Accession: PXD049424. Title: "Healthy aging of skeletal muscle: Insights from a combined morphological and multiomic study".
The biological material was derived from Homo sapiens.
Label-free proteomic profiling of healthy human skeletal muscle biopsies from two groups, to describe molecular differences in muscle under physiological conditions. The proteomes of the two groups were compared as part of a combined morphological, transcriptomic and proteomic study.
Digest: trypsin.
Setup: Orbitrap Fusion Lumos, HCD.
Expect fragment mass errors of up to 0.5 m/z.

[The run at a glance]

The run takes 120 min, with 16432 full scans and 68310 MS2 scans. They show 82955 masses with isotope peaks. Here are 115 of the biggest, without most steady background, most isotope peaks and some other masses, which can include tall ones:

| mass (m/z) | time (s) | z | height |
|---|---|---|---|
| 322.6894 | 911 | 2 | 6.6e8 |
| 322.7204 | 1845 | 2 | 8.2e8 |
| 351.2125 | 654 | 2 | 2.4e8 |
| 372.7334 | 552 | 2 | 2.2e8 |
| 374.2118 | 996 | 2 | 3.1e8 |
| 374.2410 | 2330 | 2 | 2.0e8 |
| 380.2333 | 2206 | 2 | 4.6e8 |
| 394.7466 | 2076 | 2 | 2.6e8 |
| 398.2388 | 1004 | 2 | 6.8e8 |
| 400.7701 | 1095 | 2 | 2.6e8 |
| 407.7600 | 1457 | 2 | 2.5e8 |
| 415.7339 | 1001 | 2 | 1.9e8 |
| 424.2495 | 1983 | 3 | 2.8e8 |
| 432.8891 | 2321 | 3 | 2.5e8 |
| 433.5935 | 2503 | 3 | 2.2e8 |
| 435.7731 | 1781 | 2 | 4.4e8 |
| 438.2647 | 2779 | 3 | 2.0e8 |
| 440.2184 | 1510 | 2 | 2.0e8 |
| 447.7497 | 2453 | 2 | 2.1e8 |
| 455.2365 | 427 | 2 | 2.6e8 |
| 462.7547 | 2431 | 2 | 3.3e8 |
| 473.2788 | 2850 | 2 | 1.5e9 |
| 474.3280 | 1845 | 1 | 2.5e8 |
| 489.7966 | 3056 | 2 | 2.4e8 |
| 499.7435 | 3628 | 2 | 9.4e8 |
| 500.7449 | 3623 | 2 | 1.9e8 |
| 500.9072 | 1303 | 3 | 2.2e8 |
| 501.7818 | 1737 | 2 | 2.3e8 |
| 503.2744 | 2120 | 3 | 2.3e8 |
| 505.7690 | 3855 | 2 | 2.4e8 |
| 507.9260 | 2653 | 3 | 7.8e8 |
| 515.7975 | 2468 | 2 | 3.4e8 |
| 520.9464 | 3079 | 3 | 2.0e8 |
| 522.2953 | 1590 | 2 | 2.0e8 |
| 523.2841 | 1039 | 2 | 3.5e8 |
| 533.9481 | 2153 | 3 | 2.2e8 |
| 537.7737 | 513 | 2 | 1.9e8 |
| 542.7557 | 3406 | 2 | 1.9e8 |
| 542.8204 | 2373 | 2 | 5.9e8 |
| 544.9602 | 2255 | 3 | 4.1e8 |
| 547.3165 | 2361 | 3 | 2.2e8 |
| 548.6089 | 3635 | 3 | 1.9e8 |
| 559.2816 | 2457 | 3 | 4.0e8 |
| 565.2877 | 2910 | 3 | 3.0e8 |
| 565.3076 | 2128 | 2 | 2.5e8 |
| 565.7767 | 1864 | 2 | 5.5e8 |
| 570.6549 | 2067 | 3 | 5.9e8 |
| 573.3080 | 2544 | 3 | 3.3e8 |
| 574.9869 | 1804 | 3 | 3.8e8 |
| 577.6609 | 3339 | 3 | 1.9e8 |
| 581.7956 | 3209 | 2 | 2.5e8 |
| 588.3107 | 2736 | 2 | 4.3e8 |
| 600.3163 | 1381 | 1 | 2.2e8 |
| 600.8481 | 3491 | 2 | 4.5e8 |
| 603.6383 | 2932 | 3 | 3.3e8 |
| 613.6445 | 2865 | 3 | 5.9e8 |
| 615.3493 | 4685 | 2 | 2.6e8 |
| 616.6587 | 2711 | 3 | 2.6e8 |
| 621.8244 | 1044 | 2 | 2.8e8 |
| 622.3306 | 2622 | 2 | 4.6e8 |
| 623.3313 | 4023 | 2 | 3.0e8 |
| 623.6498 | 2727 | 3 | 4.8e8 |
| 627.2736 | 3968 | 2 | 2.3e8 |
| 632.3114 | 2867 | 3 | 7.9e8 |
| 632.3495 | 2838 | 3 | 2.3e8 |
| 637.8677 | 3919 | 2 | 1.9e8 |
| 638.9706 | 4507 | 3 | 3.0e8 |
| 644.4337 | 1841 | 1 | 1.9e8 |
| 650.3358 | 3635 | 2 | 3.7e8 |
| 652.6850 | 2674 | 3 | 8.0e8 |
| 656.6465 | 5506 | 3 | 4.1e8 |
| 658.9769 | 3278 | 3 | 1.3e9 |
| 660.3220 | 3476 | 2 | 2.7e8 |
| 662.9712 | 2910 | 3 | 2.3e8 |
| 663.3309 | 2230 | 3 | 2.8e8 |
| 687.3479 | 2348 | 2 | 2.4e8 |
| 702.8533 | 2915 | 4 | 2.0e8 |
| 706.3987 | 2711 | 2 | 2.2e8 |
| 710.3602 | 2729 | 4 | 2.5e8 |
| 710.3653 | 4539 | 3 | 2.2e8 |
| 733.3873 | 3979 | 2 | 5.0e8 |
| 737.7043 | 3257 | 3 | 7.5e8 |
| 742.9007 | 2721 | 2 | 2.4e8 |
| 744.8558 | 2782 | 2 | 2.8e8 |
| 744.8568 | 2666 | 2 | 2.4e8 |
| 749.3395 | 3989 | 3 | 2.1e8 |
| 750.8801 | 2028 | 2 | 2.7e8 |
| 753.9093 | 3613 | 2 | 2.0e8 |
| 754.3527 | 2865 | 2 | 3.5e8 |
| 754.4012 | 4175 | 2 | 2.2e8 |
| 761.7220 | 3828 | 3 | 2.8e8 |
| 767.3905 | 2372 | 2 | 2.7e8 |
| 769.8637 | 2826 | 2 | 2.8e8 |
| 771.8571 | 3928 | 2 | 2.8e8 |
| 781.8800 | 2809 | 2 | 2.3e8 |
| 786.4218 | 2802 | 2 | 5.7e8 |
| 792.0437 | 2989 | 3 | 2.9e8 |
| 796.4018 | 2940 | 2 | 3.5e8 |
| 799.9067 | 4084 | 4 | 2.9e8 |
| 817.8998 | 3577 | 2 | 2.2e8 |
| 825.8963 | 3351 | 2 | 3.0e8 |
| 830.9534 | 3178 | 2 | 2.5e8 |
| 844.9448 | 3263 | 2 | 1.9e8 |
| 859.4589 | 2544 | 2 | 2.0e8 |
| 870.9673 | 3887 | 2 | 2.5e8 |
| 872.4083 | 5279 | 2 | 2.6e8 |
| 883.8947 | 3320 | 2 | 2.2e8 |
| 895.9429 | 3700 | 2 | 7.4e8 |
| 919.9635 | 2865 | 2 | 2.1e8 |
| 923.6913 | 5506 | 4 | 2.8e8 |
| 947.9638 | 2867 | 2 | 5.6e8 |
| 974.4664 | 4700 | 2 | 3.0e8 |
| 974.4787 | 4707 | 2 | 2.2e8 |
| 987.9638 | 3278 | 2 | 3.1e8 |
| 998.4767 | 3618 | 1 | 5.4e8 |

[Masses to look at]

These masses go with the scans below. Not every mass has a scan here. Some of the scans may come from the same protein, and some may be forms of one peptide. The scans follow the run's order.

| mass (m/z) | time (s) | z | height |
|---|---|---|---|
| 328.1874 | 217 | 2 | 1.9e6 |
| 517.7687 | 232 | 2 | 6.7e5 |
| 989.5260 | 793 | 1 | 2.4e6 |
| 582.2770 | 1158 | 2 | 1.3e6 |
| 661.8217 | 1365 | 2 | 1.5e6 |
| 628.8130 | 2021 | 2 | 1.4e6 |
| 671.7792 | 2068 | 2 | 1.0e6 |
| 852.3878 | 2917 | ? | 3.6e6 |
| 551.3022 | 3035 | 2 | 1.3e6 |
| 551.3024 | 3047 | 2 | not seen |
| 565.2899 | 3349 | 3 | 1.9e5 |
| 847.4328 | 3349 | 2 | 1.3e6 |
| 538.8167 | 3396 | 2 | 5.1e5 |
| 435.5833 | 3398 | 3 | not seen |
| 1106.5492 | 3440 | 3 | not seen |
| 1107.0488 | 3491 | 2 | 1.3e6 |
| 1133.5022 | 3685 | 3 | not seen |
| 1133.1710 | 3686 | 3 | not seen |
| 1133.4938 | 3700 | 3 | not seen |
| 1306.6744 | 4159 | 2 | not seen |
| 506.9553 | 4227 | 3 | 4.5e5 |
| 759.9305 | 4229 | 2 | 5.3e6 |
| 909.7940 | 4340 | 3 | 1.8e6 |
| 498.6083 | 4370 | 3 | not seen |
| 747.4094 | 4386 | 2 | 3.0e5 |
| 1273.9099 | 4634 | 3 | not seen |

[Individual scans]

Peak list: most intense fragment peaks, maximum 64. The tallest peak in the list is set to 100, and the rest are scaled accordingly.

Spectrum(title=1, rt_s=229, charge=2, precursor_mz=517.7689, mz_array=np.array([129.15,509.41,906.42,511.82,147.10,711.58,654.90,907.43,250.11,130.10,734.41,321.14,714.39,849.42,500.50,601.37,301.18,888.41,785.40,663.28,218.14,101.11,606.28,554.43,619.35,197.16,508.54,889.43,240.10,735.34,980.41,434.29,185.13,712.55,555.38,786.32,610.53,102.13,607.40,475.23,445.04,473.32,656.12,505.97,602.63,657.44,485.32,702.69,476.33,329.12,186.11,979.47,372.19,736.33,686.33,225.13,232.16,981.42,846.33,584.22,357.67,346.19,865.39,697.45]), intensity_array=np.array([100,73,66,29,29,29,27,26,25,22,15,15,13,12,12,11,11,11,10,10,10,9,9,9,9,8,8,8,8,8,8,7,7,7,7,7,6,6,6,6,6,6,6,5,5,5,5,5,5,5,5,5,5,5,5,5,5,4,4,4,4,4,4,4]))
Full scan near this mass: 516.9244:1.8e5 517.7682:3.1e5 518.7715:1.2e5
Call: KGDATQLACK
Probability: 90%
Source protein: Titin (TTN, Q8WZ42)
Ion assignments:
m/z 129.15: y1-H2O
m/z 906.42: y9
m/z 147.10: y1
m/z 907.43: y9 isotope
m/z 250.11: y2
m/z 734.41: y7
m/z 321.14: y3
m/z 714.39: b7
m/z 849.42: y8
m/z 601.37: b6
m/z 301.18: b3
m/z 888.41: b9
m/z 785.40: b8
m/z 663.28: y6
m/z 101.11: a1
m/z 735.34: y7 isotope
m/z 434.29: y4
m/z 786.32: b8 isotope
m/z 473.32: b5
m/z 186.11: b2
m/z 372.19: b4
m/z 686.33: a7
m/z 232.16: y2-H2O
m/z 584.22: b6-NH3

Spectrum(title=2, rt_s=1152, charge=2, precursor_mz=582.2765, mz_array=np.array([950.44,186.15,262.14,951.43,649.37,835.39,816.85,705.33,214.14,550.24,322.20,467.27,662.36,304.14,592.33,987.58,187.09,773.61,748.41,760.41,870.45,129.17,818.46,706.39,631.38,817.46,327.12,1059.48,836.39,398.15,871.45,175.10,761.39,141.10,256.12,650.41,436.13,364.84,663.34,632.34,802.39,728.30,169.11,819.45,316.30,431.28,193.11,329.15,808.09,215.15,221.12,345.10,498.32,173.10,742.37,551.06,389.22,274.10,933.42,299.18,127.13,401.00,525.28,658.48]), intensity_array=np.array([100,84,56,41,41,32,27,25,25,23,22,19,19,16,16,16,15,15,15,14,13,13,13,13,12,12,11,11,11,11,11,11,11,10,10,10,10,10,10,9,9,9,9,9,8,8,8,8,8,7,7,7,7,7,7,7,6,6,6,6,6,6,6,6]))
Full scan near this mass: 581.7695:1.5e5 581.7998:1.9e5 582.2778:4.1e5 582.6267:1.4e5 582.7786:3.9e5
Call: NVDSVVNGTCR
Probability: 90%
Source protein: Titin (TTN, Q8WZ42)
Ion assignments:
m/z 950.44: y9
m/z 186.15: a2
m/z 951.43: y9 isotope
m/z 649.37: y6
m/z 835.39: y8
m/z 214.14: b2
m/z 550.24: y5
m/z 748.41: y7
m/z 836.39: y8 isotope
m/z 398.15: b4-H2O
m/z 175.10: y1
m/z 650.41: y6 isotope
m/z 436.13: y4
m/z 728.30: b7
m/z 329.15: b3
m/z 498.32: b5-NH3
m/z 551.06: y5 isotope
m/z 933.42: y9-NH3
m/z 525.28: y10++

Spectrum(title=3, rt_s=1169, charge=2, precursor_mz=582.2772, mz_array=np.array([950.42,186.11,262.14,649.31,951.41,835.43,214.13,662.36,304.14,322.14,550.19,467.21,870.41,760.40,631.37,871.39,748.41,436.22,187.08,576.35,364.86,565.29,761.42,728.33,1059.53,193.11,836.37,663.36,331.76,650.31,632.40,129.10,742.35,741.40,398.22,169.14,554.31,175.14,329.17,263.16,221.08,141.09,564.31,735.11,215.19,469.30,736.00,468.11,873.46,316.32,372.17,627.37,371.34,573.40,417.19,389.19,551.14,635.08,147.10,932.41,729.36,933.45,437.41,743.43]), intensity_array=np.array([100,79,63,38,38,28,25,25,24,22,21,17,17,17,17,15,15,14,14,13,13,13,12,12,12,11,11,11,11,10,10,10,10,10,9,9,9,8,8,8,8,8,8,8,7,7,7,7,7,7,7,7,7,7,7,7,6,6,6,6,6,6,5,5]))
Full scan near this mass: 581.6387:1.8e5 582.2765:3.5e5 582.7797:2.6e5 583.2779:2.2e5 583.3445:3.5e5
Same precursor as scan 2 and at about the same time. Recurring here: that scan's b7, y1, y4, y5, y6, y7, y8 and y9.
Call: NVDSVVNGTCR
Probability: 90%
Source protein: Titin (TTN, Q8WZ42)
Ion assignments:
m/z 950.42: y9
m/z 186.11: a2
m/z 649.31: y6
m/z 951.41: y9 isotope
m/z 835.43: y8
m/z 214.13: b2
m/z 550.19: y5
m/z 748.41: y7
m/z 436.22: y4
m/z 728.33: b7
m/z 836.37: y8 isotope
m/z 650.31: y6 isotope
m/z 398.22: b4-H2O
m/z 175.14: y1
m/z 329.17: b3
m/z 573.40: p-H2O++
m/z 551.14: y5 isotope
m/z 932.41: y9-H2O
m/z 729.36: b7 isotope
m/z 437.41: y4 isotope

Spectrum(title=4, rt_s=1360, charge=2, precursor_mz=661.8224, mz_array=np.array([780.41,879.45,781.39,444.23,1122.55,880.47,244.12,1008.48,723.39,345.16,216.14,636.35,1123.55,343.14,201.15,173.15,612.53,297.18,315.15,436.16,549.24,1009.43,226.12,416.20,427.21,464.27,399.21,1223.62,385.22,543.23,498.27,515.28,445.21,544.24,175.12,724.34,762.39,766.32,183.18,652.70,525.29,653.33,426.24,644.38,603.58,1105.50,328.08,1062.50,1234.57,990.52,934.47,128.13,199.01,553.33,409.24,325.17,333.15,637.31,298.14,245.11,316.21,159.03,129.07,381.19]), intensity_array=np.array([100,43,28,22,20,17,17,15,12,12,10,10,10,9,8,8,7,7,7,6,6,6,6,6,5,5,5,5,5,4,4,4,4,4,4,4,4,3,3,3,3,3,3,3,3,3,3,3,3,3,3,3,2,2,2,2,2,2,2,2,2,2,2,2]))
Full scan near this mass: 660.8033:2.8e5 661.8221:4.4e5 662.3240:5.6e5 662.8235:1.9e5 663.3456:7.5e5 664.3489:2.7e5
Call: VTNEVGSSICSAR
Probability: 90%
Source protein: Titin (TTN, Q8WZ42)
Ion assignments:
m/z 780.41: y8
m/z 879.45: y9
m/z 781.39: y8 isotope
m/z 444.23: b4
m/z 1122.55: y11
m/z 880.47: y9 isotope
m/z 1008.48: y10
m/z 723.39: y7
m/z 636.35: y6
m/z 1123.55: y11 isotope
m/z 201.15: b2
m/z 173.15: a2
m/z 297.18: b3-H2O
m/z 436.16: y4
m/z 549.24: y5
m/z 1009.43: y10 isotope
m/z 416.20: a4
m/z 427.21: b4-NH3
m/z 1223.62: y12
m/z 543.23: b5
m/z 515.28: a5
m/z 445.21: b4 isotope
m/z 175.12: y1
m/z 724.34: y7 isotope
m/z 762.39: y8-H2O
m/z 183.18: b2-H2O
m/z 525.29: b5-H2O
m/z 426.24: b4-H2O
m/z 1105.50: y11-NH3
m/z 333.15: y3
m/z 637.31: y6 isotope

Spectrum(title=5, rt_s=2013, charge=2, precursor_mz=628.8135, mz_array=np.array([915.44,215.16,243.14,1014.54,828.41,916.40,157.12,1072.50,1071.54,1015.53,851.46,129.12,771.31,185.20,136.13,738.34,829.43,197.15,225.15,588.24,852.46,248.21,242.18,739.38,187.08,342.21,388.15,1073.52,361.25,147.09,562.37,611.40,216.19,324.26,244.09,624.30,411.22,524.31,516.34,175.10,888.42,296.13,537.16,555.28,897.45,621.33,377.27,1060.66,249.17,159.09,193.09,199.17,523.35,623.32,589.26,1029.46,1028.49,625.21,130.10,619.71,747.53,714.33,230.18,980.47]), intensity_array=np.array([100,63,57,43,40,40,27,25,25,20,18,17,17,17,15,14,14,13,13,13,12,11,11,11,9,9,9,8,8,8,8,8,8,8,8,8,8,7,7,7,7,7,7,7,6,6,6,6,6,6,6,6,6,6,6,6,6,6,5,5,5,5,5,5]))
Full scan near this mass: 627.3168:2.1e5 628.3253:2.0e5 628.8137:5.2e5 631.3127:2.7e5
Call: ELVSGGSCYITK
Probability: 90%
Source protein: Titin (TTN, Q8WZ42)
Ion assignments:
m/z 915.44: y9
m/z 215.16: a2
m/z 243.14: b2
m/z 1014.54: y10
m/z 828.41: y8
m/z 916.40: y9 isotope
m/z 1015.53: y10 isotope
m/z 129.12: y1-H2O
m/z 771.31: y7
m/z 136.13: immonium Y
m/z 829.43: y8 isotope
m/z 225.15: b2-H2O
m/z 248.21: y2
m/z 342.21: b3
m/z 361.25: y3
m/z 147.09: y1
m/z 324.26: b3-H2O
m/z 411.22: b4-H2O
m/z 524.31: y4
m/z 897.45: y9-H2O
m/z 714.33: y6
m/z 230.18: y2-H2O

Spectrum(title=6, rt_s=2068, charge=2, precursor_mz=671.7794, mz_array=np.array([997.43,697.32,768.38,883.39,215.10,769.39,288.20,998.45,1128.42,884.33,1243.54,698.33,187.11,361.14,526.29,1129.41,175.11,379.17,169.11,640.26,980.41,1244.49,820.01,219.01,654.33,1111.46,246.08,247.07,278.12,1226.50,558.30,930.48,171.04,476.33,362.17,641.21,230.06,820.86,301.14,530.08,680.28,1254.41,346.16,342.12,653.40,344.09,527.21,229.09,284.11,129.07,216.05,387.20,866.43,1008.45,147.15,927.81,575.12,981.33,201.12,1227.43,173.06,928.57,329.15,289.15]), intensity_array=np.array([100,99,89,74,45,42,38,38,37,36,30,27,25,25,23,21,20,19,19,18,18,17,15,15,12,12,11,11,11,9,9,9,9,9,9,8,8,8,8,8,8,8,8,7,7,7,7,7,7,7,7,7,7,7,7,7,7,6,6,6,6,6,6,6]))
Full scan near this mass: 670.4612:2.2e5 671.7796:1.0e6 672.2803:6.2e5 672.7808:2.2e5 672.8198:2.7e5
Call: VDMNDAGNFTCR
Probability: 90%
Source protein: Titin (TTN, Q8WZ42)
Ion assignments:
m/z 997.43: y9
m/z 697.32: y6
m/z 768.38: y7
m/z 883.39: y8
m/z 215.10: b2
m/z 769.39: y7 isotope
m/z 998.45: y9 isotope
m/z 1128.42: y10
m/z 884.33: y8 isotope
m/z 1243.54: y11
m/z 698.33: y6 isotope
m/z 187.11: a2
m/z 361.14: y3-H2O
m/z 526.29: y4
m/z 1129.41: y10 isotope
m/z 175.11: y1
m/z 379.17: y3
m/z 640.26: y5
m/z 980.41: y9-NH3
m/z 1244.49: y11 isotope
m/z 1111.46: y10-NH3
m/z 278.12: y2
m/z 1226.50: y11-NH3
m/z 558.30: b5-NH3
m/z 641.21: y5 isotope
m/z 680.28: y6-NH3
m/z 346.16: b3
m/z 527.21: y4 isotope
m/z 866.43: y8-NH3
m/z 575.12: b5
m/z 981.33: y9-NH3 isotope
m/z 1227.43: y11-NH3 isotope
m/z 329.15: b3-NH3

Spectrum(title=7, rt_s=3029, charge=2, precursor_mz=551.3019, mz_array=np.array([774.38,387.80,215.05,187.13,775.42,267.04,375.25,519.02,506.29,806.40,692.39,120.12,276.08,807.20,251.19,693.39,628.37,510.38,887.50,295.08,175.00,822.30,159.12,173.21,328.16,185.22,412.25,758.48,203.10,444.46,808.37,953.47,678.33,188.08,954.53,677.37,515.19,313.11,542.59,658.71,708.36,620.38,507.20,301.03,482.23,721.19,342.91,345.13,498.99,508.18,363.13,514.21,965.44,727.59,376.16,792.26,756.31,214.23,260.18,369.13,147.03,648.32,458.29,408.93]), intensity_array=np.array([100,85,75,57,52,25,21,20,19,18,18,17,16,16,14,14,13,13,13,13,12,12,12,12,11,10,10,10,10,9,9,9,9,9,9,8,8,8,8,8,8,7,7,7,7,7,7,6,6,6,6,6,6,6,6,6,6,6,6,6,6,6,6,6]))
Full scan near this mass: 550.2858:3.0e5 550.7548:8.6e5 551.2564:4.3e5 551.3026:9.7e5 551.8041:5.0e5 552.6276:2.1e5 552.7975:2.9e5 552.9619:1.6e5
Call: DVLPGSAVCLK
Probability: 90%
Source protein: Titin (TTN, Q8WZ42)
Ion assignments:
m/z 774.38: y8
m/z 387.80: y8++
m/z 215.05: b2
m/z 187.13: a2
m/z 775.42: y8 isotope
m/z 267.04: y5++
m/z 887.50: y9
m/z 328.16: b3
m/z 444.46: y9++
m/z 677.37: y7
m/z 542.59: p-H2O++
m/z 620.38: y6
m/z 482.23: b5
m/z 345.13: y3-H2O
m/z 363.13: y3
m/z 756.31: y8-H2O
m/z 260.18: y2
m/z 147.03: y1

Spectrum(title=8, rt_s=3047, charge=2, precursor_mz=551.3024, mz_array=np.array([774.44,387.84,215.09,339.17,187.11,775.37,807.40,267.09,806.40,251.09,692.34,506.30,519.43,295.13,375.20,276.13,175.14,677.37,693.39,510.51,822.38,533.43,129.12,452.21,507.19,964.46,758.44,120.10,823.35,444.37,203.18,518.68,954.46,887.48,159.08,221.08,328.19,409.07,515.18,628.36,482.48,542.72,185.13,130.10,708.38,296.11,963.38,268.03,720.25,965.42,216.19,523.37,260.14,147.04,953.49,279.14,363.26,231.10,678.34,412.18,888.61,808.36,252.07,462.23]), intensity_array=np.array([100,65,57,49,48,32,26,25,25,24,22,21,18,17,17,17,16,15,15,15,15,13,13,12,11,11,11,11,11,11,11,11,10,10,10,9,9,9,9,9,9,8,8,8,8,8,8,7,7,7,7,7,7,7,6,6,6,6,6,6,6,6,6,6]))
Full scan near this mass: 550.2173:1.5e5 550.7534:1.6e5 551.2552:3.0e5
The same precursor as scan 7 and at about the same time. The peaks in common include that scan's y1, y2, y3, y5++, y7, y8, y8++ and y9.
Call: DVLPGSAVCLK
Probability: 90%
Source protein: Titin (TTN, Q8WZ42)
Ion assignments:
m/z 774.44: y8
m/z 387.84: y8++
m/z 215.09: b2
m/z 339.17: y7++
m/z 187.11: a2
m/z 775.37: y8 isotope
m/z 267.09: y5++
m/z 677.37: y7
m/z 533.43: y5
m/z 129.12: y1-H2O
m/z 444.37: y4-H2O or y9++
m/z 887.48: y9
m/z 328.19: b3
m/z 260.14: y2
m/z 147.04: y1
m/z 363.26: y3
m/z 678.34: y7 isotope
m/z 888.61: y9 isotope
m/z 462.23: y4

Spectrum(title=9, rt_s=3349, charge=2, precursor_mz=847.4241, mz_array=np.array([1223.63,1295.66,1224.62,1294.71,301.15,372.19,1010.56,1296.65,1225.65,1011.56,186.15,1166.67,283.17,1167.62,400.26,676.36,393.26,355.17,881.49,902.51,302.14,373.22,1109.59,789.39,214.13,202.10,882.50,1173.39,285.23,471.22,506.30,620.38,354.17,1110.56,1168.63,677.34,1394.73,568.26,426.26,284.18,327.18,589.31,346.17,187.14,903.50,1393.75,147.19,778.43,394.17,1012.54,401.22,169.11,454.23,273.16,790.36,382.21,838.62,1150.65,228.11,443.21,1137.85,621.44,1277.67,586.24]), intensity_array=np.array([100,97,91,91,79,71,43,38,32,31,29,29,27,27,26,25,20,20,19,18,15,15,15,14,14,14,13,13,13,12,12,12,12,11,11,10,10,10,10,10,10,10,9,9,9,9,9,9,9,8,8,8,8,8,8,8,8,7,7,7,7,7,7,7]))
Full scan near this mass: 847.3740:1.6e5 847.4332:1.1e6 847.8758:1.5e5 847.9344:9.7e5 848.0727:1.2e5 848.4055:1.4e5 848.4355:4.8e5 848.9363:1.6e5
Call: VSNVAGGVECSANLFVK
Probability: 90%
Source protein: Titin (TTN, Q8WZ42)
Ion assignments:
m/z 1223.63: y12
m/z 1224.62: y12 isotope
m/z 1294.71: y13
m/z 301.15: b3
m/z 372.19: a4
m/z 1010.56: y9
m/z 1011.56: y9 isotope
m/z 1166.67: y11
m/z 283.17: b3-H2O
m/z 1167.62: y11 isotope
m/z 400.26: b4
m/z 393.26: y3
m/z 881.49: y8
m/z 1109.59: y10
m/z 882.50: y8 isotope
m/z 471.22: b5
m/z 506.30: y4
m/z 620.38: y5
m/z 1110.56: y10 isotope
m/z 568.26: b7-NH3
m/z 187.14: b2
m/z 1393.75: y14
m/z 147.19: y1
m/z 778.43: y7
m/z 401.22: b4 isotope
m/z 169.11: b2-H2O
m/z 454.23: b5-NH3
m/z 273.16: a3
m/z 382.21: b4-H2O
m/z 838.62: p-H2O++
m/z 228.11: y2-H2O
m/z 443.21: a5
m/z 1277.67: y13-NH3

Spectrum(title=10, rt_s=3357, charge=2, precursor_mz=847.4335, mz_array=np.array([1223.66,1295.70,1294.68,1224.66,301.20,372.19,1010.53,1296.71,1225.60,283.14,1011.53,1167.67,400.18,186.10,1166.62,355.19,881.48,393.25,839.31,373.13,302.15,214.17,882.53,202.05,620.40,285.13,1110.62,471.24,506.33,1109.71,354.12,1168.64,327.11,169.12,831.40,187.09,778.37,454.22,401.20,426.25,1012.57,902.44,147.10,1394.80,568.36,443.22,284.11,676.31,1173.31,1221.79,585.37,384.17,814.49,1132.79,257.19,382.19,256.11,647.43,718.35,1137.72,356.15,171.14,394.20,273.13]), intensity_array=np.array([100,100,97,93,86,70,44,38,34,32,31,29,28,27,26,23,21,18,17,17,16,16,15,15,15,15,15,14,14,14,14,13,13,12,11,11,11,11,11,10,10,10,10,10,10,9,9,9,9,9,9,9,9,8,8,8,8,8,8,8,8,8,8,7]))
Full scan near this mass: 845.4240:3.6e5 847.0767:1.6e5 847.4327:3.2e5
Same precursor as scan 9 and at about the same time. Shared peaks include that scan's y5, y7, y8, y9, y10, y11, y12 and y13.
Call: VSNVAGGVECSANLFVK
Probability: 90%
Source protein: Titin (TTN, Q8WZ42)
Ion assignments:
m/z 1223.66: y12
m/z 1294.68: y13
m/z 1224.66: y12 isotope
m/z 301.20: b3
m/z 372.19: a4
m/z 1010.53: y9
m/z 283.14: b3-H2O
m/z 1011.53: y9 isotope
m/z 400.18: b4
m/z 1166.62: y11
m/z 881.48: y8
m/z 393.25: y3
m/z 882.53: y8 isotope
m/z 620.40: y5
m/z 471.24: b5
m/z 506.33: y4
m/z 1109.71: y10
m/z 169.12: b2-H2O
m/z 778.37: y7
m/z 454.22: b5-NH3
m/z 147.10: y1
m/z 568.36: b7-NH3
m/z 443.22: a5
m/z 585.37: b7
m/z 382.19: b4-H2O
m/z 273.13: a3

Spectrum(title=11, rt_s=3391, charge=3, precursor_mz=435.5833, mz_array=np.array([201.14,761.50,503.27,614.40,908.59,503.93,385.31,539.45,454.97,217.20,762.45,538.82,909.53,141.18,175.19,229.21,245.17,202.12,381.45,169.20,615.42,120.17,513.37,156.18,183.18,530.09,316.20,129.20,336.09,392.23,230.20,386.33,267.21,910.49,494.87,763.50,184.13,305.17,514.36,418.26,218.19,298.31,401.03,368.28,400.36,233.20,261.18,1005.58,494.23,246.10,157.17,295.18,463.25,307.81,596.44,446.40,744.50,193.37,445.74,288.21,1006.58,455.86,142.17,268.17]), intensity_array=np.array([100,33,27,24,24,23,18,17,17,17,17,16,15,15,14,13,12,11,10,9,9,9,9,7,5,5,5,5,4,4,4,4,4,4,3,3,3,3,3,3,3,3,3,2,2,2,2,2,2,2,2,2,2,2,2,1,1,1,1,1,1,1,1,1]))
Call: DIAPFFTKPLR
Probability: 99%
Source protein: Titin (TTN, Q8WZ42)
Ion assignments:
m/z 201.14: a2
m/z 761.50: y6
m/z 503.27: y8++
m/z 614.40: y5
m/z 908.59: y7
m/z 385.31: y3
m/z 454.97: y7++
m/z 762.45: y6 isotope
m/z 538.82: y9++
m/z 909.53: y7 isotope
m/z 175.19: y1
m/z 229.21: b2
m/z 381.45: y6++
m/z 615.42: y5 isotope
m/z 120.17: immonium F
m/z 513.37: y4
m/z 386.33: y3 isotope
m/z 514.36: y4 isotope
m/z 368.28: y3-NH3

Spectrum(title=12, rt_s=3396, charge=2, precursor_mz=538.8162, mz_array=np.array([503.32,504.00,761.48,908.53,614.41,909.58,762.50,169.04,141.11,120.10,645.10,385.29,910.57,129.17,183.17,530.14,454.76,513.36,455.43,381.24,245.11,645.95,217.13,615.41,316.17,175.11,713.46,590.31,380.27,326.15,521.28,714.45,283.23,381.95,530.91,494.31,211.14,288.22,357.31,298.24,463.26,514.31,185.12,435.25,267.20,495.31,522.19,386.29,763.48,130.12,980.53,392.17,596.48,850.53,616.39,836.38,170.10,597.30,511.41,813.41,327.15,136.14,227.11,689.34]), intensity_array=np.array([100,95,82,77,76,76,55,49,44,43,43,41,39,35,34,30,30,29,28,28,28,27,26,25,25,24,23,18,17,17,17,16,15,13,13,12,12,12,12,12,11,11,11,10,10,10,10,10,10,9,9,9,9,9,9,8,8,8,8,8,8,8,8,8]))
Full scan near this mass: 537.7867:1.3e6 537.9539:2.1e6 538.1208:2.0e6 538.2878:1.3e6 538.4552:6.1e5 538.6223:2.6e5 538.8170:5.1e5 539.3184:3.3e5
Relative to scan 11, this peptide measures about 228.11 Da lighter. Recurring here: scan 11's y3, y4, y5, y6, y6++, y7, y7++ and y8++.
Call: APFFTKPLR
Probability: 99%
Source protein: Titin (TTN, Q8WZ42)
Ion assignments:
m/z 503.32: y8++
m/z 761.48: y6
m/z 908.53: y7
m/z 614.41: y5
m/z 169.04: b2
m/z 141.11: a2
m/z 120.10: immonium F
m/z 385.29: y3
m/z 530.14: p-H2O++
m/z 454.76: y7++
m/z 513.36: y4
m/z 381.24: y6++
m/z 615.41: y5 isotope
m/z 316.17: b3
m/z 175.11: y1
m/z 288.22: y2 or a3
m/z 298.24: b3-H2O
m/z 463.26: b4
m/z 514.31: y4 isotope
m/z 435.25: a4
m/z 386.29: y3 isotope

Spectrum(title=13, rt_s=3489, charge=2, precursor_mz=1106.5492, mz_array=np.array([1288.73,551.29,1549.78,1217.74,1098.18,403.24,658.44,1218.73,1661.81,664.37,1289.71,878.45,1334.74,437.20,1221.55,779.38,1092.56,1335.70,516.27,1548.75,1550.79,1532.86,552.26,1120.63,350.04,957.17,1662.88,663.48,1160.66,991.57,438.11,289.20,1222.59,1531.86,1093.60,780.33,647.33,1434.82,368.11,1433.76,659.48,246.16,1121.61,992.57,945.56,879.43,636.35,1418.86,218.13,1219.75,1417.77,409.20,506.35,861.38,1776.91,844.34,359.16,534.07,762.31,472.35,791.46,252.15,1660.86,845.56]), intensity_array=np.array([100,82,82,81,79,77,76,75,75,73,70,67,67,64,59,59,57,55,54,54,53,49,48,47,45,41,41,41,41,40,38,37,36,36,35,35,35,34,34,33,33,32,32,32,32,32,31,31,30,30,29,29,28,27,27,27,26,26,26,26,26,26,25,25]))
Call: YTCLAENEAGSQTSVGELIVK
Probability: 90%
Source protein: Titin (TTN, Q8WZ42)
Ion assignments:
m/z 1288.73: y13
m/z 1217.74: y12
m/z 658.44: y6
m/z 1218.73: y12 isotope
m/z 1289.71: y13 isotope
m/z 350.04: b3-H2O
m/z 1160.66: y11
m/z 1531.86: y15
m/z 368.11: b3
m/z 659.48: y6 isotope
m/z 246.16: y2
m/z 945.56: y9
m/z 1418.86: y14 isotope
m/z 1417.77: y14
m/z 844.34: y8
m/z 359.16: y3
m/z 534.07: b5-H2O
m/z 472.35: y4
m/z 1660.86: y16

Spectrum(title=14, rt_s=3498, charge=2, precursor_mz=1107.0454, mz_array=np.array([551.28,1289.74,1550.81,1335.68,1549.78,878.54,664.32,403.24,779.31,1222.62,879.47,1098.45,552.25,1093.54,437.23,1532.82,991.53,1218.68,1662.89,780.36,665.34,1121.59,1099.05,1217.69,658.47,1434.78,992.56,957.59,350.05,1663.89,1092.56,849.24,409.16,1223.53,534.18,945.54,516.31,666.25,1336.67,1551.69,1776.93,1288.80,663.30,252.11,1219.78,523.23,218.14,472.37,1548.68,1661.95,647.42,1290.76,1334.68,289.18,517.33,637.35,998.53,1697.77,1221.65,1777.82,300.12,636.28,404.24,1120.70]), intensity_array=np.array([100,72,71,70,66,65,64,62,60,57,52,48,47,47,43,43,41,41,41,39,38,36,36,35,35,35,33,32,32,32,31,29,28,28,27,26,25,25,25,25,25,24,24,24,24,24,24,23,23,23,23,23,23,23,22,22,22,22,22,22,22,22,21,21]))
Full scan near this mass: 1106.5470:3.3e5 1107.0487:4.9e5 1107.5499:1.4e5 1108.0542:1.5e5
Call: YTCLAENEAGSQTSVGELIVK isolated at M+1
Probability: 80%
Runners-up: YTCLAENEAGSQ[+0.9840]TSVGELIVK (5%); YTCLAEN[+0.9840]EAGSQTSVGELIVK (5%)
Source protein: Titin (TTN, Q8WZ42)
Ion assignments under the best match:
m/z 1098.45: p-NH3++
m/z 1217.69: y12
m/z 658.47: y6
m/z 350.05: b3-H2O
m/z 534.18: b5-H2O
m/z 945.54: y9
m/z 1288.80: y13
m/z 663.30: b6-H2O
m/z 472.37: y4

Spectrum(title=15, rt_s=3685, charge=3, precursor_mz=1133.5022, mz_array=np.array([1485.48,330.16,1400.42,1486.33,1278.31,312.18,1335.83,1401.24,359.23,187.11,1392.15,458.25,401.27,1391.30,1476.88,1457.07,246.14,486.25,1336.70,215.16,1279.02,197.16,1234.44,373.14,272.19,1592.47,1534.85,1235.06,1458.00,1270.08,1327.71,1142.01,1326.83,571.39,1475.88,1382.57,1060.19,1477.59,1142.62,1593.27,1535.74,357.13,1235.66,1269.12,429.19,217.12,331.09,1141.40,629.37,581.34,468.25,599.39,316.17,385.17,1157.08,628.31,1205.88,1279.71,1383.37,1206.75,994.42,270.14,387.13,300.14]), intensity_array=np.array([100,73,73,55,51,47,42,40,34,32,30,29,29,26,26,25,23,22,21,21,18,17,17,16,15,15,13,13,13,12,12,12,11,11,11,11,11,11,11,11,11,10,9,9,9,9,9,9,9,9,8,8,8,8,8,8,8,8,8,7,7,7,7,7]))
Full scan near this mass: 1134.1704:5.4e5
Call: LTDVGIEDSGEYM[+15.9949]CEAQN[-17.0265]EAGSDHCSSIVIVK
Probability: 20%
Runners-up: LTDVGIEDSGEYM[+15.9949]CEAQ[-17.0265]NEAGSDHCSSIVIVK (15%); other (65%)
Source protein: Titin (TTN, Q8WZ42), if the peptide is right
Ion assignments under the best match:
m/z 1485.48: y28++
m/z 330.16: b3
m/z 1400.42: y26++
m/z 1278.31: y24++
m/z 312.18: b3-H2O
m/z 1335.83: y25++
m/z 359.23: y3
m/z 187.11: a2
m/z 458.25: y4 or a5
m/z 1457.07: y27++
m/z 246.14: y2
m/z 486.25: b5
m/z 215.16: b2
m/z 197.16: b2-H2O
m/z 373.14: y7++
m/z 1592.47: y30++
m/z 1235.06: y23++
m/z 1142.01: y21++
m/z 571.39: y5
m/z 429.19: b4
m/z 581.34: b6-H2O
m/z 468.25: b5-H2O
m/z 599.39: b6
m/z 1279.71: b12
m/z 300.14: b6++

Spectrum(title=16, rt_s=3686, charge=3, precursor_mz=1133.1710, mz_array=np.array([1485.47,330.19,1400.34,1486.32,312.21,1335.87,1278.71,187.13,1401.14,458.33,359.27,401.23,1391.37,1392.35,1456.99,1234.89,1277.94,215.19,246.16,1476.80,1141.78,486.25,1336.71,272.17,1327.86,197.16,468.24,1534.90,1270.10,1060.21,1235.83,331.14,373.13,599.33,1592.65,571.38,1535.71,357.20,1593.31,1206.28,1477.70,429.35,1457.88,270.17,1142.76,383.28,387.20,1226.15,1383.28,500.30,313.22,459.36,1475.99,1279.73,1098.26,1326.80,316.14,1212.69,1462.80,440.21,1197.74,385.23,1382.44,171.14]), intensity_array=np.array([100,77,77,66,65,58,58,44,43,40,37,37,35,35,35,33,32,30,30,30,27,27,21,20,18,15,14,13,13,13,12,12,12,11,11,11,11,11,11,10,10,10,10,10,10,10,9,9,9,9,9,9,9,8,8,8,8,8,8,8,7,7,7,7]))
Call: LTDVGIEDSGEYM[+15.9949]CEAQNEAGSD[-18.0106]HCSSIVIVK
Probability: 15%
Runners-up: LTDVGIEDSGEYM[+15.9949]CE[-18.0106]AQNEAGSDHCSSIVIVK (5%); LTDVGIEDSGEYM[+15.9949]CEAQNE[-18.0106]AGSDHCSSIVIVK (5%); other (75%)
Source protein: Titin (TTN, Q8WZ42), if the peptide is right
Ion assignments under the best match:
m/z 1485.47: y28++
m/z 330.19: b3
m/z 1400.34: y26++
m/z 312.21: b3-H2O
m/z 1335.87: y25++
m/z 187.13: a2
m/z 458.33: y4
m/z 359.27: y3
m/z 401.23: a4
m/z 1456.99: y27++
m/z 1234.89: y23++
m/z 1277.94: y24++
m/z 215.19: b2
m/z 246.16: y2
m/z 1141.78: y21++
m/z 486.25: b5
m/z 197.16: b2-H2O
m/z 468.24: b5-H2O
m/z 1534.90: y29++
m/z 1060.21: y20++
m/z 599.33: b6
m/z 1592.65: y30++
m/z 571.38: y5
m/z 1206.28: y22++
m/z 429.35: b4
m/z 459.36: y4 isotope
m/z 440.21: y4-H2O
m/z 171.14: y3-H2O++

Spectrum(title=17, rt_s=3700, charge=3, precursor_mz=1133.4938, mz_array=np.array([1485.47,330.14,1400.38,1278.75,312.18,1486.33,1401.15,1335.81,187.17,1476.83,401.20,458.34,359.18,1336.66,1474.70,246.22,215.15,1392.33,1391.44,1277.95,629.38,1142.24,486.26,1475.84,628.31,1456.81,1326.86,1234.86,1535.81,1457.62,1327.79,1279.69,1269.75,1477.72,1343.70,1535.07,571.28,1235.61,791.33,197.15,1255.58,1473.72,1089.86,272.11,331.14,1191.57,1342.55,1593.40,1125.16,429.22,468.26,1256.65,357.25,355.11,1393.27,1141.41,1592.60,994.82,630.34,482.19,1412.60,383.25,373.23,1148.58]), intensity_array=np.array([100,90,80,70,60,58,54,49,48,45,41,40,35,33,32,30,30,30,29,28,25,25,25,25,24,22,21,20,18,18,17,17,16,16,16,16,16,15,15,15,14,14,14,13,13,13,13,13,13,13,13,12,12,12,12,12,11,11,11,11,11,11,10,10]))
Call: LTDVGIEDSGEYM[+15.9949]CEAQN[-17.0265]EAGSDHCSSIVIVK
Probability: 20%
Runners-up: LTDVGIEDSGEYM[+15.9949]CEAQ[-17.0265]NEAGSDHCSSIVIVK (15%); other (65%)
Source protein: Titin (TTN, Q8WZ42), if the peptide is right
Ion assignments under the best match:
m/z 1485.47: y28++
m/z 330.14: b3
m/z 1400.38: y26++
m/z 1278.75: y24++
m/z 312.18: b3-H2O
m/z 1335.81: y25++
m/z 187.17: a2
m/z 1476.83: y28-H2O++
m/z 401.20: a4
m/z 458.34: y4
m/z 359.18: y3
m/z 246.22: y2
m/z 215.15: b2
m/z 1142.24: y21++
m/z 486.26: b5
m/z 1234.86: y23++
m/z 1269.75: y24-H2O++
m/z 1535.07: y29++
m/z 571.28: y5 or a6
m/z 197.15: b2-H2O
m/z 429.22: b4
m/z 468.26: b5-H2O
m/z 1592.60: y30++
m/z 373.23: y7++

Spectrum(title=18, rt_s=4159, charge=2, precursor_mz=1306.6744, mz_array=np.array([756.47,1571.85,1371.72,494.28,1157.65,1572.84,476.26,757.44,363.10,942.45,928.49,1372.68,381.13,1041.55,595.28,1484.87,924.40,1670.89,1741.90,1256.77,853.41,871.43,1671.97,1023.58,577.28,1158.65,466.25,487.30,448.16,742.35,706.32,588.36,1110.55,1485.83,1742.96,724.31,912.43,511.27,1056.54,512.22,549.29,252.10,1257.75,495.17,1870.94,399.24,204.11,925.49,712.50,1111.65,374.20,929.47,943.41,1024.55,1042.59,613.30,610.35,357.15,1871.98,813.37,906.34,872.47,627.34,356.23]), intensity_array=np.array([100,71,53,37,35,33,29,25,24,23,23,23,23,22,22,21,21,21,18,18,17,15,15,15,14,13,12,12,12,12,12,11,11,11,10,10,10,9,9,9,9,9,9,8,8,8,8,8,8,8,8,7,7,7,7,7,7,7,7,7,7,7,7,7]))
Call: EPATITEEAVSIDVTQGDPATLQVK
Probability: 99%
Source protein: Titin (TTN, Q8WZ42)
Ion assignments:
m/z 756.47: y7
m/z 1571.85: y15
m/z 1371.72: y13
m/z 494.28: b5-H2O
m/z 1157.65: y11
m/z 1572.84: y15 isotope
m/z 757.44: y7 isotope
m/z 942.45: b9
m/z 928.49: y9
m/z 1372.68: y13 isotope
m/z 381.13: b4-H2O
m/z 1041.55: b10
m/z 595.28: b6-H2O
m/z 1484.87: y14
m/z 924.40: b9-H2O
m/z 1670.89: y16
m/z 1741.90: y17 or b17
m/z 1256.77: y12
m/z 853.41: b8-H2O
m/z 871.43: b8 or y8
m/z 1671.97: y16 isotope
m/z 1023.58: b10-H2O
m/z 1158.65: y11 isotope
m/z 487.30: y4
m/z 742.35: b7
m/z 588.36: y5
m/z 1110.55: b11-H2O
m/z 1485.83: y14 isotope
m/z 724.31: b7-H2O
m/z 1056.54: y10
m/z 1257.75: y12 isotope
m/z 495.17: b5-H2O isotope
m/z 1870.94: y18
m/z 399.24: b4
m/z 925.49: b9-H2O isotope
m/z 1111.65: b11-H2O isotope
m/z 374.20: y3
m/z 929.47: y9 isotope
m/z 943.41: b9 isotope
m/z 1024.55: b10-H2O isotope
m/z 1042.59: b10 isotope
m/z 613.30: b6
m/z 357.15: y3-NH3
m/z 1871.98: y18 isotope
m/z 356.23: y3-H2O

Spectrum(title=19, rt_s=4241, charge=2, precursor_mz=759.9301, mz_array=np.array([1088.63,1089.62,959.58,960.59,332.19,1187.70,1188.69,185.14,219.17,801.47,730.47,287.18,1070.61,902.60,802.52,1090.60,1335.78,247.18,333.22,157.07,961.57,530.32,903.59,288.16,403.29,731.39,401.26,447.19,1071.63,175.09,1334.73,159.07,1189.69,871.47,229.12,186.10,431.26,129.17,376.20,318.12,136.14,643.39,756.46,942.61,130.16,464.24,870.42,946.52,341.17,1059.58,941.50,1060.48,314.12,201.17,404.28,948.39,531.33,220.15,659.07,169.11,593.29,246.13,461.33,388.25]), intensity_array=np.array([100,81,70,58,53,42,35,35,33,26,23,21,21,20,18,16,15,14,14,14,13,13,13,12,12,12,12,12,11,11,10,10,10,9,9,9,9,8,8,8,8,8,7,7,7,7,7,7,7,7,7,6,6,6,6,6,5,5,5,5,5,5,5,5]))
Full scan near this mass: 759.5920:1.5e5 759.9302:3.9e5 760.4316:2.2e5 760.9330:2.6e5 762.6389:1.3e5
Call: IAFVEGTASLEIIR
Probability: 99%
Source protein: Titin (TTN, Q8WZ42)
Ion assignments:
m/z 1088.63: y10
m/z 1089.62: y10 isotope
m/z 959.58: y9
m/z 332.19: b3
m/z 1187.70: y11
m/z 1188.69: y11 isotope
m/z 185.14: b2
m/z 801.47: y7
m/z 730.47: y6
m/z 1070.61: y10-H2O
m/z 902.60: y8
m/z 157.07: a2 or y1-H2O
m/z 530.32: y4
m/z 903.59: y8 isotope
m/z 403.29: a4
m/z 731.39: y6 isotope
m/z 401.26: y3
m/z 1071.63: y10-H2O isotope
m/z 175.09: y1
m/z 1334.73: y12
m/z 431.26: b4
m/z 643.39: y5
m/z 942.61: y9-NH3
m/z 941.50: y9-H2O
m/z 314.12: b3-H2O
m/z 531.33: y4 isotope
m/z 659.07: y12-H2O++

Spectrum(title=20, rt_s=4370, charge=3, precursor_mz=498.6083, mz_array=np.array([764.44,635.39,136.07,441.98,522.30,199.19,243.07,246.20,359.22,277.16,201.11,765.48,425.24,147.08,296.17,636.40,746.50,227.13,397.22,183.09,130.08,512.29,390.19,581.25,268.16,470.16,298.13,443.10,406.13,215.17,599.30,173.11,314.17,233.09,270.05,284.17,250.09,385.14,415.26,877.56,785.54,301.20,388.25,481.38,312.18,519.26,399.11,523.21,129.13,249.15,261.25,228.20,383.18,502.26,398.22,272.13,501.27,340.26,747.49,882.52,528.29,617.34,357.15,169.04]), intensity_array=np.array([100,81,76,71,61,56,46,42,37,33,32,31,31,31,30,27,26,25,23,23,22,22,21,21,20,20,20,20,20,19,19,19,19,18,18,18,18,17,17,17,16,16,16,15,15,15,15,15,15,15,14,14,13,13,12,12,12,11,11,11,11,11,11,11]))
Call: EALESSLELYLVK
Probability: 99%
Source protein: Titin (TTN, Q8WZ42)
Ion assignments:
m/z 764.44: y6
m/z 635.39: y5
m/z 136.07: immonium Y
m/z 522.30: y4
m/z 246.20: y2
m/z 359.22: y3
m/z 201.11: b2
m/z 765.48: y6 isotope
m/z 147.08: y1
m/z 296.17: b3-H2O
m/z 636.40: y5 isotope
m/z 183.09: b2-H2O
m/z 130.08: y1-NH3
m/z 173.11: a2
m/z 314.17: b3
m/z 877.56: y7
m/z 523.21: y4 isotope
m/z 129.13: y1-H2O
m/z 383.18: y6++
m/z 502.26: a5
m/z 617.34: b6 or y5-H2O

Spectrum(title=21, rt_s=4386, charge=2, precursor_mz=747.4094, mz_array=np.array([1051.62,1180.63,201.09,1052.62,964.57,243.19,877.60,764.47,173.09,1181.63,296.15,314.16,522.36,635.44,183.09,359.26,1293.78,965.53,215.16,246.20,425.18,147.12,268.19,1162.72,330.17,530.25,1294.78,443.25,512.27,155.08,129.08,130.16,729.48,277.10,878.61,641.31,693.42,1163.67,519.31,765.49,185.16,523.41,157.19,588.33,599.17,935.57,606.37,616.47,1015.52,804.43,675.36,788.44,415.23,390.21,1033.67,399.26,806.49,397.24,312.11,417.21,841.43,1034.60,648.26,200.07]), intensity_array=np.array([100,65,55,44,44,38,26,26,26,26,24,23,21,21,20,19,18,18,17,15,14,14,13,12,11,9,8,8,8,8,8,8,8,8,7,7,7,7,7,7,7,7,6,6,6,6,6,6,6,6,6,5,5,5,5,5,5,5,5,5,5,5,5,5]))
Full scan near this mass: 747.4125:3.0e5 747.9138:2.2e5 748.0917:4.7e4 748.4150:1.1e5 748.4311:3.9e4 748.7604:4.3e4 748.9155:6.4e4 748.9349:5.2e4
The same neutral mass as scan 20, at another charge and at about the same time. The peaks in common include that scan's b3, y1, y2, y3, y4, y5, y6 and y7.
Call: EALESSLELYLVK
Probability: 99%
Source protein: Titin (TTN, Q8WZ42)
Ion assignments:
m/z 1051.62: y9
m/z 1180.63: y10
m/z 201.09: b2
m/z 1052.62: y9 isotope
m/z 964.57: y8
m/z 877.60: y7
m/z 764.47: y6
m/z 173.09: a2
m/z 1181.63: y10 isotope
m/z 296.15: b3-H2O
m/z 314.16: b3
m/z 522.36: y4
m/z 635.44: y5
m/z 183.09: b2-H2O
m/z 359.26: y3
m/z 1293.78: y11
m/z 965.53: y8 isotope
m/z 246.20: y2
m/z 425.18: b4-H2O
m/z 147.12: y1
m/z 1162.72: y10-H2O
m/z 530.25: b5
m/z 1294.78: y11 isotope
m/z 443.25: b4
m/z 512.27: b5-H2O
m/z 129.08: y1-H2O
m/z 878.61: y7 isotope
m/z 765.49: y6 isotope
m/z 523.41: y4 isotope
m/z 415.23: a4
m/z 1033.67: y9-H2O
m/z 841.43: b8-H2O

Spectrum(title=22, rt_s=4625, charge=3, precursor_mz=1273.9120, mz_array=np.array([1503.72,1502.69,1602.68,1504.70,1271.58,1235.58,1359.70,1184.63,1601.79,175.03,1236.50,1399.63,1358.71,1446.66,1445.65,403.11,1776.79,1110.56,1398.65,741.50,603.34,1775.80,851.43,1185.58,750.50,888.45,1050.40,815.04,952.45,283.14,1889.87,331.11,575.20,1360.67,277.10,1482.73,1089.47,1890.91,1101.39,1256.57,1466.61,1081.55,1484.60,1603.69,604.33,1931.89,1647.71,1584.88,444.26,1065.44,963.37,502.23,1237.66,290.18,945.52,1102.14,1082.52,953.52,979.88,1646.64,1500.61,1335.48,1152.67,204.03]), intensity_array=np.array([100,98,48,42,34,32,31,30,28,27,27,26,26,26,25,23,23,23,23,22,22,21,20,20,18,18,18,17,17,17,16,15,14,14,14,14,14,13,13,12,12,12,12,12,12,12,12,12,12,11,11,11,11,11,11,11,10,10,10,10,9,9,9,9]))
Call: FYSAELHDSGQYTFEISNEVGSSSCETTFTVLDR
Probability: 90%
Source protein: Titin (TTN, Q8WZ42)
Ion assignments:
m/z 1503.72: y14 isotope
m/z 1502.69: y14
m/z 1602.68: y29-H2O++
m/z 1271.58: y11
m/z 1235.58: b11
m/z 1184.63: y10
m/z 1601.79: y15
m/z 175.03: y1
m/z 1236.50: b11 isotope
m/z 1358.71: y12
m/z 1446.66: y13 isotope
m/z 1445.65: y13
m/z 403.11: y3
m/z 1776.79: b15 isotope
m/z 1398.65: b12
m/z 603.34: y5
m/z 1775.80: b15
m/z 851.43: y7
m/z 1185.58: y10 isotope
m/z 750.50: y6 or b13++
m/z 888.45: b15++
m/z 1050.40: b9
m/z 952.45: y8
m/z 283.14: a2
m/z 1482.73: b13-NH3
m/z 1089.47: b10-H2O
m/z 1081.55: y9
m/z 1931.89: y18
m/z 1647.71: b14 isotope
m/z 963.37: b8
m/z 502.23: y4
m/z 290.18: y2
m/z 1082.52: y9 isotope
m/z 953.52: y8 isotope
m/z 1646.64: b14

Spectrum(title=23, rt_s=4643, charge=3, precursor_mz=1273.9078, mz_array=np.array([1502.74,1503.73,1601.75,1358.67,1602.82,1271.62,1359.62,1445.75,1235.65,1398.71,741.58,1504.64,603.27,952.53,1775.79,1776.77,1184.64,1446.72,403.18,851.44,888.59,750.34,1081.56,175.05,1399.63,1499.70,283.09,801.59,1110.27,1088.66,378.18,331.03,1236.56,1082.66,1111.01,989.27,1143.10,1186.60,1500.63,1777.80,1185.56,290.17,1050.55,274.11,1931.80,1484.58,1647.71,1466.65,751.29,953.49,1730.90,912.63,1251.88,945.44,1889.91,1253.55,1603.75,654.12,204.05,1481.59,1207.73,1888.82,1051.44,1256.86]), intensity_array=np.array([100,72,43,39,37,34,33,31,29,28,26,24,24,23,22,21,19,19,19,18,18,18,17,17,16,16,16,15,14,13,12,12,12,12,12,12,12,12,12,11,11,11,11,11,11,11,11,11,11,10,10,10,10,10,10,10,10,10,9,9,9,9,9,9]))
The same precursor as scan 22 and at about the same time. The peaks in common include that scan's y9, y10, y11, y12, y13, y14, y15 and y18.
Call: FYSAELHDSGQYTFEISNEVGSSSCETTFTVLDR
Probability: 90%
Source protein: Titin (TTN, Q8WZ42)
Ion assignments:
m/z 1502.74: y14
m/z 1503.73: y14 isotope
m/z 1601.75: y15
m/z 1358.67: y12
m/z 1602.82: y15 isotope
m/z 1271.62: y11
m/z 1359.62: y12 isotope
m/z 1445.75: y13
m/z 1235.65: b11
m/z 1398.71: b12
m/z 603.27: y5
m/z 952.53: y8
m/z 1775.79: b15
m/z 1776.77: b15 isotope
m/z 1184.64: y10
m/z 1446.72: y13 isotope
m/z 403.18: y3
m/z 851.44: y7
m/z 888.59: b15++
m/z 750.34: y6 or b13++
m/z 1081.56: y9
m/z 175.05: y1
m/z 1399.63: b12 isotope
m/z 1499.70: b13
m/z 283.09: a2
m/z 801.59: y15++
m/z 1110.27: b19++
m/z 1236.56: b11 isotope
m/z 1082.66: y9 isotope
m/z 1500.63: b13 isotope
m/z 1185.56: y10 isotope
m/z 290.17: y2
m/z 1050.55: b9
m/z 1931.80: y18
m/z 953.49: y8 isotope
m/z 1730.90: y16
m/z 1889.91: b16 isotope
m/z 1253.55: y11-H2O
m/z 1481.59: b13-H2O
m/z 1888.82: b16
m/z 1051.44: b9 isotope

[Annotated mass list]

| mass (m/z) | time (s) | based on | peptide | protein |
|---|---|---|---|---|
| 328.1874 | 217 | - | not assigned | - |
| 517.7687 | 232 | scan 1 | KGDATQLACK | TTN |
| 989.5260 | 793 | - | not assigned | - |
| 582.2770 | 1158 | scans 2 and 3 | NVDSVVNGTCR | TTN |
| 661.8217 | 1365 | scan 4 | VTNEVGSSICSAR | TTN |
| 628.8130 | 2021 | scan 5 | ELVSGGSCYITK | TTN |
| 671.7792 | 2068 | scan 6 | VDMNDAGNFTCR | TTN |
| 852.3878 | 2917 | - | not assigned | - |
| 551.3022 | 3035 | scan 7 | DVLPGSAVCLK | TTN |
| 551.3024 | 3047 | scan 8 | DVLPGSAVCLK | TTN |
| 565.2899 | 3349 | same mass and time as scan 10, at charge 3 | VSNVAGGVECSANLFVK | TTN |
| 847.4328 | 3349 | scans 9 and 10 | VSNVAGGVECSANLFVK | TTN |
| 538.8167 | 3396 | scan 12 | APFFTKPLR | TTN |
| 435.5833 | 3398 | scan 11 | DIAPFFTKPLR | TTN |
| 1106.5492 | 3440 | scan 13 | YTCLAENEAGSQTSVGELIVK | TTN |
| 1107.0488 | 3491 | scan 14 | YTCLAENEAGSQTSVGELIVK isolated at M+1 (uncertain) | TTN |
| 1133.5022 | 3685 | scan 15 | LTDVGIEDSGEYM[+15.9949]CEAQN[-17.0265]EAGSDHCSSIVIVK (only a guess) | TTN, if the peptide is right |
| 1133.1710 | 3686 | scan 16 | LTDVGIEDSGEYM[+15.9949]CEAQNEAGSD[-18.0106]HCSSIVIVK (only a guess) | TTN, if the peptide is right |
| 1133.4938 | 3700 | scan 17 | LTDVGIEDSGEYM[+15.9949]CEAQN[-17.0265]EAGSDHCSSIVIVK (only a guess) | TTN, if the peptide is right |
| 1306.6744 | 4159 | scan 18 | EPATITEEAVSIDVTQGDPATLQVK | TTN |
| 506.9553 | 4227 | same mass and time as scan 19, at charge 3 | IAFVEGTASLEIIR | TTN |
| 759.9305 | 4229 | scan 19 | IAFVEGTASLEIIR | TTN |
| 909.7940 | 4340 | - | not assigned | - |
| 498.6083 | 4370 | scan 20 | EALESSLELYLVK | TTN |
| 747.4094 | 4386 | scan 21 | EALESSLELYLVK | TTN |
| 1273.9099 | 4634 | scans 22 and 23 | FYSAELHDSGQYTFEISNEVGSSSCETTFTVLDR | TTN |

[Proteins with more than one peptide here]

- Scans 1, 2, 3, 4, 5, 6, 7, 8, 9, 10, 11, 12, 13, 14, 18, 19, 20, 21, 22 and 23: 14 peptides of Titin (TTN, Q8WZ42). These scans cover residues 4921-4941, 5003-5058, 5088-5113, 5143-5153, 5172-5196, 5207-5223, 5240-5249, 5394-5406 and 5504-5528 of its 34350 residues. Scans 15, 16 and 17 may belong here too.